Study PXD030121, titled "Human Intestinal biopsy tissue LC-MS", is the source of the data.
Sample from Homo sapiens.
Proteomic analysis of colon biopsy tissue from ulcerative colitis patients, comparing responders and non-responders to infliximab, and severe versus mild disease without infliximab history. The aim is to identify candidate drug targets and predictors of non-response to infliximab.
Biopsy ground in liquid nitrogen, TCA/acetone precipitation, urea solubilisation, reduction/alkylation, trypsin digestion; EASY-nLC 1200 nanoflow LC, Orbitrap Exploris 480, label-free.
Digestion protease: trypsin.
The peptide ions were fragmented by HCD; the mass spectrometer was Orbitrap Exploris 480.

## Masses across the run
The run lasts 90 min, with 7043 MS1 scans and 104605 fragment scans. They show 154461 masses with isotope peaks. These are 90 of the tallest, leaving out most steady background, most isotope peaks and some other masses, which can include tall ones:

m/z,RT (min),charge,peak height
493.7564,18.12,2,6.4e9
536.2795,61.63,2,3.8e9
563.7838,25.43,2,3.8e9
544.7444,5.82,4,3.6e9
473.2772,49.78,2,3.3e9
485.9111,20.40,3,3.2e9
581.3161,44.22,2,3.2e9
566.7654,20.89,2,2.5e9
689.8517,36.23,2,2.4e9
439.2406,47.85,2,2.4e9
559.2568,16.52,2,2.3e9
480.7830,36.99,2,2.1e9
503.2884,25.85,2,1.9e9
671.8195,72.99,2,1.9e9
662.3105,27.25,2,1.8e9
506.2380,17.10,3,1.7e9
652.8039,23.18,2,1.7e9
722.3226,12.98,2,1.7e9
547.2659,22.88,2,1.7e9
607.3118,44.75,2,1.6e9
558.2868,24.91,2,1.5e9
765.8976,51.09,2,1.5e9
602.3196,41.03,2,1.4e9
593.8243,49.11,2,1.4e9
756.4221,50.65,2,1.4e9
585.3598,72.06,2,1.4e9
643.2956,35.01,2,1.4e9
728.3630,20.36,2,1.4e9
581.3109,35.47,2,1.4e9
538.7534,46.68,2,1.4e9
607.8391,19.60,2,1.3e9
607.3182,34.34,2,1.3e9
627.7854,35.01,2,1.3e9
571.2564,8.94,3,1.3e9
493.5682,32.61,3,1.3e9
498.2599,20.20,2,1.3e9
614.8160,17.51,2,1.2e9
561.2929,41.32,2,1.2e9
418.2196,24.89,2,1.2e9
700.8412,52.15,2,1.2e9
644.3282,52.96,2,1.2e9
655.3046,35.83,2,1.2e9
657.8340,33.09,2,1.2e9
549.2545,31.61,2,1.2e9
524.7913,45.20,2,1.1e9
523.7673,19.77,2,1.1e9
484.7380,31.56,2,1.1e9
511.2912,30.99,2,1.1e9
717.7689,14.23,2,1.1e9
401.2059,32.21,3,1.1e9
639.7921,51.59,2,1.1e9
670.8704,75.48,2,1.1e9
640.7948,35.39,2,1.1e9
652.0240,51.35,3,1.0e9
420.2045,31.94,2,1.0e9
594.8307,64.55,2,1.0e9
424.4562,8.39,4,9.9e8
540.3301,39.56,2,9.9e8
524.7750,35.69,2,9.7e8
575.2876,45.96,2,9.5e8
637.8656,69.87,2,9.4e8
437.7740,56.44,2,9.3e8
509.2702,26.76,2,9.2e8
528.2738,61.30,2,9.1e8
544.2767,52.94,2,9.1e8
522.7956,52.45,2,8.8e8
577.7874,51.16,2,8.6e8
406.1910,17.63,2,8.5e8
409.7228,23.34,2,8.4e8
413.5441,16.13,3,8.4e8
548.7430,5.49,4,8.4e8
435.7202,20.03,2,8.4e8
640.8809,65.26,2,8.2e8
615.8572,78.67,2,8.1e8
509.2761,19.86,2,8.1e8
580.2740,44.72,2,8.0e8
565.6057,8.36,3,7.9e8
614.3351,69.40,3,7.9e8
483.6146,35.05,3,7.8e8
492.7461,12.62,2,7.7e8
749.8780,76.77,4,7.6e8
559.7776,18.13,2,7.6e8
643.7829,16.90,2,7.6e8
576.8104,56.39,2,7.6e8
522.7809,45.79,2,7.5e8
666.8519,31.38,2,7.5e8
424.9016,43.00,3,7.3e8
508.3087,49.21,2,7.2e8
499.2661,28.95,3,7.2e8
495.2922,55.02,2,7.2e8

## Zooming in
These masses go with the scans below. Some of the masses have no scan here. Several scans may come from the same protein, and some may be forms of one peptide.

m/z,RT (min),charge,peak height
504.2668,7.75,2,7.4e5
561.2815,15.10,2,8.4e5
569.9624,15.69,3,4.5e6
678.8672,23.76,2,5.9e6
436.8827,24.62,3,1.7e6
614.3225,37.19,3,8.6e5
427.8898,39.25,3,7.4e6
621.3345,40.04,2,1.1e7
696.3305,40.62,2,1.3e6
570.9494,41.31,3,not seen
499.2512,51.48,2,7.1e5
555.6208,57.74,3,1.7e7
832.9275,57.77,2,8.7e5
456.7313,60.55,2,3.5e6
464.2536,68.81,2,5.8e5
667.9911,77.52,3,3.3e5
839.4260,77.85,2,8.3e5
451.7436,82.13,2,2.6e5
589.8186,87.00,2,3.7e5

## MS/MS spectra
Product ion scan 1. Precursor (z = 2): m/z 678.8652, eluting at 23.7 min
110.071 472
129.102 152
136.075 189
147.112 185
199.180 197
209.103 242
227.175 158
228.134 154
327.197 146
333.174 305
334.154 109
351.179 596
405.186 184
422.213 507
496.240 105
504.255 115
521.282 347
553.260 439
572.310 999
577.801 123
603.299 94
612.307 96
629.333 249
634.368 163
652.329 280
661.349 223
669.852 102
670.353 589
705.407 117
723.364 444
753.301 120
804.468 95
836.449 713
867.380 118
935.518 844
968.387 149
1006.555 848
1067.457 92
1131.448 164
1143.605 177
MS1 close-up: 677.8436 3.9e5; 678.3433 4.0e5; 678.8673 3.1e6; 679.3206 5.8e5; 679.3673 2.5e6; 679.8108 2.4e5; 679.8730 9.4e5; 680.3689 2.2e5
Labelled peaks: 110.071 (immonium H), 129.102 (y1-H2O), 136.075 (immonium Y), 147.112 (y1), 209.103 (int HA), 228.134 (int AVG), 333.174 (y3), 334.154 (b3-NH3), 351.179 (b3), 405.186 (b4-NH3), 422.213 (b4), 496.240 (y4), 504.255 (b5-NH3), 521.282 (b5), 553.260 (y5), 572.310 (y11++), 629.333 (y12++), 634.368 (b6), 652.329 (y6), 669.852 (prec-H2O++), 670.353 (prec-NH3++), 705.407 (b7), 723.364 (y7), 804.468 (b8), 836.449 (y8), 935.518 (y9), 1006.555 (y10), 1143.605 (y11)
Possible identities:
1. VNHAVLAVGYGEK	almost certain, 99%
Source protein: Pro-cathepsin H (CTSH, P09668)

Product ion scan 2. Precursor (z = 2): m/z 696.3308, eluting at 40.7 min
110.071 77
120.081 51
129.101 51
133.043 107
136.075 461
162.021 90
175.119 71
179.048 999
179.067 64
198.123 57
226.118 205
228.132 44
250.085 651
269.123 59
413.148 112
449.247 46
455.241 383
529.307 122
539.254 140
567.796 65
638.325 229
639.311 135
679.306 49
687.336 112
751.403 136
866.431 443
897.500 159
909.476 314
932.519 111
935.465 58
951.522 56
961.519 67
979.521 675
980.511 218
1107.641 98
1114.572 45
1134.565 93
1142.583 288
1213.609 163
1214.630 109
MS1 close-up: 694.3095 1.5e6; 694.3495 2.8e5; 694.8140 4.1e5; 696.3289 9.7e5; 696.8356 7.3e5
Labelled peaks: 110.071 (immonium H), 133.043 (immonium C(cam)), 136.075 (immonium Y), 179.048 (y1), 226.118 (b3-H2O), 250.085 (y2), 413.148 (y3), 539.254 (b6), 638.325 (b7), 687.336 (prec-H2O++), 751.403 (b8), 866.431 (b9), 951.522 (a10), 961.519 (b10-H2O), 979.521 (b10), 1142.583 (b11), 1213.609 (b12)
Possible identities:
1. AATTGHVIDIYAC[Carbamidomethyl]	almost certain, 99%
Source protein: Protein transport protein Sec23A (SEC23A, Q15436)

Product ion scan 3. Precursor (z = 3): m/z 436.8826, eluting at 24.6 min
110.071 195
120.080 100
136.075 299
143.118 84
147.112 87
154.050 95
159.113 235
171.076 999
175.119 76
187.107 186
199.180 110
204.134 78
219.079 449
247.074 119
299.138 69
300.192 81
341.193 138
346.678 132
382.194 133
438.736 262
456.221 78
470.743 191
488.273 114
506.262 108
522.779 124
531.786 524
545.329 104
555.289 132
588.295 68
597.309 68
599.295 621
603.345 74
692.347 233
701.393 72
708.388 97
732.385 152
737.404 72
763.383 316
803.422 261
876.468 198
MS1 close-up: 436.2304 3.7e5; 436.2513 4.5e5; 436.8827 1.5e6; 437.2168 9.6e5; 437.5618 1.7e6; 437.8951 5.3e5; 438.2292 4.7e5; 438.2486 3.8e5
Labelled peaks: 346.678 (y6++), 382.194 (y7++), 438.736 (y8++), 588.295 (b11++), 692.347 (y6), 763.383 (y7), 876.468 (y8)
Possible identities:
1. ETAMIAKSELTD	about even, 45%
2. something unlisted	about even, 55%
Source protein: Striatin (STRN, O43815), if the peptide is right

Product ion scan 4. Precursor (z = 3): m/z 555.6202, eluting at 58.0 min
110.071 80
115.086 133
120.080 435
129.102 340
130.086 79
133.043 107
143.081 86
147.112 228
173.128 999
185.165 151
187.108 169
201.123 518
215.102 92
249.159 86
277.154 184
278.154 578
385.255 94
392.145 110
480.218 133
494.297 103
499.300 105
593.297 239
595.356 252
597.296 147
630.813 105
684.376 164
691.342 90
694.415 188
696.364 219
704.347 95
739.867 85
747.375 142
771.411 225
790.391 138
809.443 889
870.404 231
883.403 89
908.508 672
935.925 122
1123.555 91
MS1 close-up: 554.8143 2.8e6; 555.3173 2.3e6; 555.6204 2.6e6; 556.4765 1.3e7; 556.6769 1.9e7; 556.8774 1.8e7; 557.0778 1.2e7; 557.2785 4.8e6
Labelled peaks: 110.071 (immonium H), 120.080 (immonium F), 385.255 (y3), 480.218 (b4), 499.300 (y4), 593.297 (b5), 684.376 (y6), 747.375 (b7), 771.411 (y7)
Possible identities:
1. DHINLPGFSGQNPLR	almost certain, 99%
Source protein: Purine nucleoside phosphorylase (PNP, P00491)

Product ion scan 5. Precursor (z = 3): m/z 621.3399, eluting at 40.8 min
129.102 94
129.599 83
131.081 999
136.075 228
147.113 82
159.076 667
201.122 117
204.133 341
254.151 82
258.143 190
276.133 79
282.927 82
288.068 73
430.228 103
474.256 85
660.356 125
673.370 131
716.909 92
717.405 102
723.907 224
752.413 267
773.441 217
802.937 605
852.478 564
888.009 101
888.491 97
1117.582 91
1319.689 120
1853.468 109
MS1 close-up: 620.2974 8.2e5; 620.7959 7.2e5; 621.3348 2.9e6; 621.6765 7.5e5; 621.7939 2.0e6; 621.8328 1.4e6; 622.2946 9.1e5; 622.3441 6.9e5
Labelled peaks: none made
Possible identities: none found

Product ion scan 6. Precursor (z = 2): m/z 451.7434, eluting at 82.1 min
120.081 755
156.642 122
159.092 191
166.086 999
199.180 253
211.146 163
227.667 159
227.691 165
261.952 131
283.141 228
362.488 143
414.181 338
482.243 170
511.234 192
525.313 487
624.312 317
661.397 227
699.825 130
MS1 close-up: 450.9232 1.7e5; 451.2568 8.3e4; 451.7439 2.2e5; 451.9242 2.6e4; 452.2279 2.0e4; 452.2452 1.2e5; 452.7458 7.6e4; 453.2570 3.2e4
Labelled peaks: 120.081 (immonium F), 166.086 (y1), 211.146 (int PL), 283.141 (b3), 414.181 (b4), 511.234 (b5), 624.312 (b6)
Possible identities:
1. GPQMPLIF	almost certain, 99%
Source protein: Protein transport protein Sec23A (SEC23A, Q15436)

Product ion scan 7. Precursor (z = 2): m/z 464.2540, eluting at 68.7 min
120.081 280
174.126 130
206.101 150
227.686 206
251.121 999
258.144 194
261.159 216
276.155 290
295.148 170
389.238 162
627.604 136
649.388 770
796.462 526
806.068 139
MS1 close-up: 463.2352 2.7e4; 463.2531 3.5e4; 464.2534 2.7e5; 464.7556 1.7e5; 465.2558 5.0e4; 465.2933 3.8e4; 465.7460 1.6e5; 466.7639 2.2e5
Labelled peaks: 120.081 (immonium F), 251.121 (a2), 258.144 (y2-H2O), 261.159 (int FL), 276.155 (y2), 389.238 (y3), 649.388 (y5), 796.462 (y6)
Possible identities:
1. MFFLIEK	almost certain, 99%
Source protein: Interferon-induced GTP-binding protein Mx2 (MX2, P20592)

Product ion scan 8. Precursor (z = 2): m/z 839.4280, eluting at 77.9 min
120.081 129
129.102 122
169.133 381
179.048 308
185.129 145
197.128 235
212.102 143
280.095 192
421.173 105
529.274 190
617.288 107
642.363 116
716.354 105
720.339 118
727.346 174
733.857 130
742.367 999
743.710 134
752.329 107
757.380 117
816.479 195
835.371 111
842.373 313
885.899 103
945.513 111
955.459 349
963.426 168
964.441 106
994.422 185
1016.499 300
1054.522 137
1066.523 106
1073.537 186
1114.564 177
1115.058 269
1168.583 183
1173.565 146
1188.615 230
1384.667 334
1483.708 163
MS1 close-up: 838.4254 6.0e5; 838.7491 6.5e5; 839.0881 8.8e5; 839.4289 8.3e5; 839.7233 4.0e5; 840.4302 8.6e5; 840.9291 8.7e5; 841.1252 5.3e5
Labelled peaks: 120.081 (immonium F), 185.129 (b2), 816.479 (y8), 945.513 (y9), 1188.615 (y11)
Possible identities:
1. IAASFDQEAAAILMAR	more likely than not, 75%
2. something unlisted	less likely, 25%
Source protein: Protein transport protein Sec23A (SEC23A, Q15436), if the peptide is right

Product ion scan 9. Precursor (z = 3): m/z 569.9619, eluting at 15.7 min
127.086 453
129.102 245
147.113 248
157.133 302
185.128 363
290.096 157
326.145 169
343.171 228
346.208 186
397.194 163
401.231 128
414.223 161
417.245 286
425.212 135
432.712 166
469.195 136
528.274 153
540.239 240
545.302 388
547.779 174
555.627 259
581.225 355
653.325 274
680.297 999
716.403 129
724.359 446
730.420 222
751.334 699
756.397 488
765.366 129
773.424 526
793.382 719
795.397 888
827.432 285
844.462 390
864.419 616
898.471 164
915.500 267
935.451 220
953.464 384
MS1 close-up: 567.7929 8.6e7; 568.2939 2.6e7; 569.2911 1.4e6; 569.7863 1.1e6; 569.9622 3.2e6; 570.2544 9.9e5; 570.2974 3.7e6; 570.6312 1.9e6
Labelled peaks: 129.102 (y1-H2O), 147.113 (y1), 157.133 (int LA-CO), 185.128 (int LA), 346.208 (y3), 397.194 (b7++), 414.223 (y8-NH3++), 417.245 (y4), 432.712 (b8++), 528.274 (y5-NH3), 545.302 (y5), 581.225 (b5), 680.297 (b6), 716.403 (y6), 756.397 (y7-NH3), 773.424 (y7), 793.382 (b7), 827.432 (y8-NH3), 844.462 (y8), 864.419 (b8), 898.471 (y9-NH3), 915.500 (y9), 935.451 (b9)
Possible identities:
1. ANHEEVLAAGK[Carbamyl]QAAQK	highly likely, 90%
Source protein: Purine nucleoside phosphorylase (PNP, P00491)

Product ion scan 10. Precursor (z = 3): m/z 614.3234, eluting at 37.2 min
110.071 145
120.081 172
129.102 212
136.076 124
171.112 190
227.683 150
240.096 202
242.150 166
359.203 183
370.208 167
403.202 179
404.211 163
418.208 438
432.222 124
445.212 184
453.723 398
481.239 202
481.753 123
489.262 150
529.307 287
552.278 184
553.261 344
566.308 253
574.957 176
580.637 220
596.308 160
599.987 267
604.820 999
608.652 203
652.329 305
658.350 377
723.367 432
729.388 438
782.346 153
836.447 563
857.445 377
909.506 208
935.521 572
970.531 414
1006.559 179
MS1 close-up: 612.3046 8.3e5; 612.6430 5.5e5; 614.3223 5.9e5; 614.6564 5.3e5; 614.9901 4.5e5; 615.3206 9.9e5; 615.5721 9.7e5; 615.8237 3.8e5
Labelled peaks: 110.071 (immonium H), 129.102 (y1-H2O), 136.076 (immonium Y), 171.112 (a2), 418.208 (b7++), 445.212 (b8-NH3++), 453.723 (b8++), 553.261 (y5), 580.637 (y16+++), 608.652 (prec-NH3+++), 652.329 (y6), 723.367 (y7), 836.447 (y8), 935.521 (y9), 1006.559 (y10)
Possible identities:
1. TPDK[Carbamyl]VNHAVLAVGYGEK	less likely, 25%
2. [Carbamyl]-TPDKVNHAVLAVGYGEK	less likely, 10%
3. something unlisted	more likely than not, 65%
Source protein: Pro-cathepsin H (CTSH, P09668), if the peptide is right

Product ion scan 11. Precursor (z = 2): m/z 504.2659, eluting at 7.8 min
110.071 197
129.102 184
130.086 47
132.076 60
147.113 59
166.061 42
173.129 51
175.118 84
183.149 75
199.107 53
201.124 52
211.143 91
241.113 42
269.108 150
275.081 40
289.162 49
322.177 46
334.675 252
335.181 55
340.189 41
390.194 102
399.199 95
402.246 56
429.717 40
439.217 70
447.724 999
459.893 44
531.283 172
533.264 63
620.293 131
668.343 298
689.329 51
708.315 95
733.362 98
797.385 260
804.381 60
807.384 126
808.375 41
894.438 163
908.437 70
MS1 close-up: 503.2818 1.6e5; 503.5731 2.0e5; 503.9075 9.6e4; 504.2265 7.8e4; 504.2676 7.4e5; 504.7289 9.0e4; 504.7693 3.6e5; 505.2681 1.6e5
Labelled peaks: 110.071 (immonium H), 175.118 (y1), 183.149 (a2), 211.143 (b2), 289.162 (y2), 322.177 (b3-H2O), 334.675 (y5++), 340.189 (b3), 390.194 (y6-H2O++), 399.199 (y6++), 402.246 (y3), 439.217 (y7-NH3++), 447.724 (y7++), 531.283 (y4), 668.343 (y5), 797.385 (y6), 894.438 (y7)
Possible identities:
1. LPEHEINR	almost certain, 99%
Source protein: Striatin (STRN, O43815)

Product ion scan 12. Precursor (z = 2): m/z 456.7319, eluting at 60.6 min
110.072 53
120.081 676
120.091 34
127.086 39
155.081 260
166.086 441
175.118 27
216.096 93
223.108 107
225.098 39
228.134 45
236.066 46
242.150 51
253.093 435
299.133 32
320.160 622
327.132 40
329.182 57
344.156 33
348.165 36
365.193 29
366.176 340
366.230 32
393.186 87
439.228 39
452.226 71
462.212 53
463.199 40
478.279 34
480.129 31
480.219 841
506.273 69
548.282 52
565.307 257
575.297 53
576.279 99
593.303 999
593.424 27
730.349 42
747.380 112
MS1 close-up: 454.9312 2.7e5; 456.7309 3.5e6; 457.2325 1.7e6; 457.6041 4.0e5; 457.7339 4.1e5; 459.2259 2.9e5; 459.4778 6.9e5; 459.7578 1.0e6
Against scan 4, this peptide measures about 752.39 Da lighter. The peaks in common include that scan's b4, b5 and b7.
Labelled peaks: 110.072 (immonium H), 120.081 (immonium F), 127.086 (int PG-CO), 155.081 (int PG), 166.086 (y1), 223.108 (y2), 225.098 (a2), 228.134 (int IN), 253.093 (b2), 320.160 (y3), 348.165 (b3-H2O), 365.193 (int HIN), 366.176 (b3), 452.226 (a4), 462.212 (b4-H2O), 478.279 (int HINL), 480.219 (b4), 565.307 (a5), 575.297 (b5-H2O), 576.279 (b5-NH3), 593.303 (b5), 730.349 (b7-NH3), 747.380 (b7)
Possible identities:
1. DHINLPGF	almost certain, 99%
Source protein: Purine nucleoside phosphorylase (PNP, P00491)

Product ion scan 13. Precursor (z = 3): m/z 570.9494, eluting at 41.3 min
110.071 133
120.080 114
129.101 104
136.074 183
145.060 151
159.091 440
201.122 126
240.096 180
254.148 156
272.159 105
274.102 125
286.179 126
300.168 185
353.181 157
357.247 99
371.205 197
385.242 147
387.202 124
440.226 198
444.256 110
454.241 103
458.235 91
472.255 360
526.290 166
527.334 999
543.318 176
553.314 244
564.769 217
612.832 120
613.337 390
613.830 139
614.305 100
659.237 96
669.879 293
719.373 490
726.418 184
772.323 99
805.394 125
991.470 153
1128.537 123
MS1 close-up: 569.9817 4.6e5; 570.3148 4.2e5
Labelled peaks: 110.071 (immonium H), 145.060 (b2), 159.091 (immonium W), 274.102 (b3), 564.769 (y8++), 614.305 (y9++), 719.373 (y11++), 805.394 (y6), 991.470 (y7), 1128.537 (y8)
Possible identities:
1. SGEPLVHWC[Carbamidomethyl]TQQLR	highly likely, 90%
Source protein: Activating signal cointegrator 1 (TRIP4, Q15650)

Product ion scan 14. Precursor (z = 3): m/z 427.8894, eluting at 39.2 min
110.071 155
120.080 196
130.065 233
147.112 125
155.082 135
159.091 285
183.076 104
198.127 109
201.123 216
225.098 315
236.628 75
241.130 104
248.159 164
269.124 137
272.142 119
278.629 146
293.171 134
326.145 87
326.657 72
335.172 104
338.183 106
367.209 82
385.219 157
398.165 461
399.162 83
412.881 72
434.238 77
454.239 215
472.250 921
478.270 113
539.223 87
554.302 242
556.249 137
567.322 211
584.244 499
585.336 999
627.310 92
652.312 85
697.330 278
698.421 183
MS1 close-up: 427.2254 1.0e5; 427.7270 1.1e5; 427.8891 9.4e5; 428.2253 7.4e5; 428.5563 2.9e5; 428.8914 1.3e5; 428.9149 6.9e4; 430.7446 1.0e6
Labelled peaks: 110.071 (immonium H), 147.112 (y1), 155.082 (int T[Dehydrated]A), 159.091 (immonium W), 201.123 (int LS), 225.098 (int SH), 236.628 (y4++), 241.130 (a3), 248.159 (y2), 269.124 (b3), 293.171 (y5++), 326.145 (int SHT), 338.183 (int LSH), 367.209 (y3-H2O), 385.219 (y3), 398.165 (b4), 434.238 (y7-NH3++), 454.239 (y4-H2O), 472.250 (y4), 556.249 (a5), 567.322 (y5-H2O), 584.244 (b5), 585.336 (y5), 697.330 (b6), 698.421 (y6)
Possible identities:
1. NT[Dehydrated]AEWLLSHTK	about even, 55%
2. NTAE[Dehydrated]WLLSHTK	less likely, 35%
3. something unlisted	less likely, 10%
Source protein: Purine nucleoside phosphorylase (PNP, P00491)

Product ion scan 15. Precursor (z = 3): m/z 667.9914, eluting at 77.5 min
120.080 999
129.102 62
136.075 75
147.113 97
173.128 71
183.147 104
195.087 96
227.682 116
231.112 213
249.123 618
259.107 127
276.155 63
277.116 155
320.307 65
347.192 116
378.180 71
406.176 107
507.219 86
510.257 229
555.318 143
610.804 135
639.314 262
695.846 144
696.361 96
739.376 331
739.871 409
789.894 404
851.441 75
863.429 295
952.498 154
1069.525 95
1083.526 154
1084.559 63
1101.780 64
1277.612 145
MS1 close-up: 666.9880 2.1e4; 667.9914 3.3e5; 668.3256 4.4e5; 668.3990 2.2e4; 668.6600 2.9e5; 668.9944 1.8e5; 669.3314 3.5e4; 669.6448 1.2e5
Labelled peaks: 120.080 (immonium F), 129.102 (y1-H2O), 136.075 (immonium Y), 147.113 (y1), 195.087 (int GH), 249.123 (a2), 259.107 (b2-H2O), 276.155 (y2), 277.116 (b2), 347.192 (y3), 406.176 (b3-H2O), 507.219 (b4-H2O), 510.257 (y4), 610.804 (y10++), 639.314 (y11++), 695.846 (y12++), 739.376 (y13++), 739.871 (y13++ iso1), 789.894 (y14++), 851.441 (y7), 863.429 (y15++), 952.498 (y8), 1083.526 (y9), 1277.612 (y11)
Possible identities:
1. EFFTSIGHMTDLIYAEK	almost certain, 99%
Source protein: Prolyl 4-hydroxylase subunit alpha-2 (P4HA2, O15460)

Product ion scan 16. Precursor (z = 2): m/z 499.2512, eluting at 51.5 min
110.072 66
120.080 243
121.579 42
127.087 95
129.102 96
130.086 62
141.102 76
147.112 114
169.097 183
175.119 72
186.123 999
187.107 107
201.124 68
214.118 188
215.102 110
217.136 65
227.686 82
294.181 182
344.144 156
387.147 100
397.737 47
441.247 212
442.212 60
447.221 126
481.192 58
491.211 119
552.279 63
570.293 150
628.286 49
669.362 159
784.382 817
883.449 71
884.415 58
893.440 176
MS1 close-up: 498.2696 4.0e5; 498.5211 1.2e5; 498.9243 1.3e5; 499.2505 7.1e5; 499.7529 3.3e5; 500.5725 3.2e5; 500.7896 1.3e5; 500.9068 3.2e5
Labelled peaks: 120.080 (immonium F), 129.102 (y1-H2O), 130.086 (y1-NH3), 147.112 (y1), 186.123 (a2), 187.107 (int VD-CO), 214.118 (b2), 215.102 (int VD), 294.181 (y2), 344.144 (int DVE), 441.247 (y3), 491.211 (int DVEF), 552.279 (y4-H2O), 570.293 (y4), 669.362 (y5), 784.382 (y6), 883.449 (y7)
Possible identities:
1. NVDVEFFK	almost certain, 99%
Source protein: Microtubule-associated protein 1B (MAP1B, P46821)

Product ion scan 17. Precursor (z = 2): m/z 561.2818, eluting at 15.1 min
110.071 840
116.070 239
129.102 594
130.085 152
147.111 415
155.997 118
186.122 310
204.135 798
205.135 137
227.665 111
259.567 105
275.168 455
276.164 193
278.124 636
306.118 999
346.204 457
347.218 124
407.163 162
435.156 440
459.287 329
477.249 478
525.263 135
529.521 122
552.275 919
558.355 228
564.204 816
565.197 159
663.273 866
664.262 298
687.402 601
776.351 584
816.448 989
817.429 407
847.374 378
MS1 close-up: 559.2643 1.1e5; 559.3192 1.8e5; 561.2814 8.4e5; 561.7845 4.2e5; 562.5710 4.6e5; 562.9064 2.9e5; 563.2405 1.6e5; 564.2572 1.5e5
Labelled peaks: 110.071 (immonium H), 129.102 (y1-H2O), 130.085 (y1-NH3), 147.111 (y1), 186.122 (y2-H2O), 204.135 (y2), 275.168 (y3), 278.124 (a3), 306.118 (b3), 346.204 (y4), 407.163 (a4), 435.156 (b4), 459.287 (y5), 477.249 (y9++), 552.275 (prec-H2O++), 558.355 (y6), 564.204 (b5), 663.273 (b6), 687.402 (y7), 776.351 (b7), 816.448 (y8), 847.374 (b8)
Possible identities:
1. AN[Ammonia-loss]HEEVLAAGK	more likely than not, 75%
2. something unlisted	less likely, 25%
Source protein: Purine nucleoside phosphorylase (PNP, P00491), if the peptide is right

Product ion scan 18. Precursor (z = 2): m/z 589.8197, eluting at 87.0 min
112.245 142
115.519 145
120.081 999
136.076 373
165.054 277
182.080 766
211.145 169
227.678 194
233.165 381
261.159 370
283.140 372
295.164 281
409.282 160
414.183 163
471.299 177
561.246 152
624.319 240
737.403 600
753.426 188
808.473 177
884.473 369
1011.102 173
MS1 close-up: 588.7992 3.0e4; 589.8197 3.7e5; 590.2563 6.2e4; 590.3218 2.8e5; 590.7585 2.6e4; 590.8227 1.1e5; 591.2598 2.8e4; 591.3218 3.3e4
Compared with scan 6, the neutral mass is about 276.15 Da heavier. Shared peaks include that scan's b3, b4 and b6.
Labelled peaks: 120.081 (immonium F), 136.076 (immonium Y), 182.080 (y1), 211.145 (int PL), 233.165 (int IF-CO), 261.159 (int IF), 283.140 (b3), 295.164 (y2), 414.183 (b4), 471.299 (int PLIF), 624.319 (b6), 737.403 (b7), 884.473 (b8)
Possible identities:
1. GPQMPLIFLY	almost certain, 99%
Source protein: Protein transport protein Sec23A (SEC23A, Q15436)

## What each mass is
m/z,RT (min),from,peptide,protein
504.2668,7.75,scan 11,LPEHEINR,STRN
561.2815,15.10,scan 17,AN[Ammonia-loss]HEEVLAAGK (uncertain),"PNP, if the peptide is right"
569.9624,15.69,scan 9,ANHEEVLAAGK[Carbamyl]QAAQK,PNP
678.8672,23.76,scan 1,VNHAVLAVGYGEK,CTSH
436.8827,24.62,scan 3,ETAMIAKSELTD (only a guess),"STRN, if the peptide is right"
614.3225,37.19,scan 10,TPDK[Carbamyl]VNHAVLAVGYGEK (only a guess),"CTSH, if the peptide is right"
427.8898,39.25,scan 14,NT[Dehydrated]AEWLLSHTK (site uncertain),PNP
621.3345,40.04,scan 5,unassigned,-
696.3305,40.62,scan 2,AATTGHVIDIYAC[Carbamidomethyl],SEC23A
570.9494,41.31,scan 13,SGEPLVHWC[Carbamidomethyl]TQQLR,TRIP4
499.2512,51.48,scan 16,NVDVEFFK,MAP1B
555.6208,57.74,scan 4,DHINLPGFSGQNPLR,PNP
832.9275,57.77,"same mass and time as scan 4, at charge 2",DHINLPGFSGQNPLR,PNP
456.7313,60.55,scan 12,DHINLPGF,PNP
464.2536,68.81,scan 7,MFFLIEK,MX2
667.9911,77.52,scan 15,EFFTSIGHMTDLIYAEK,P4HA2
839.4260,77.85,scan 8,IAASFDQEAAAILMAR (uncertain),"SEC23A, if the peptide is right"
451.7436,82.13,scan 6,GPQMPLIF,SEC23A
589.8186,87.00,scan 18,GPQMPLIFLY,SEC23A

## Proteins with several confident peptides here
- Scans 2, 6 and 18: 3 peptides of Protein transport protein Sec23A (SEC23A, Q15436). These scans cover residues 124-133 and 338-350 of its 765 residues. Scan 8 may belong here too.
- Scans 4, 9, 12 and 14: 4 peptides of Purine nucleoside phosphorylase (PNP, P00491). These scans cover residues 12-22, 134-148 and 255-270 of its 289 residues. Scan 17 may belong here too.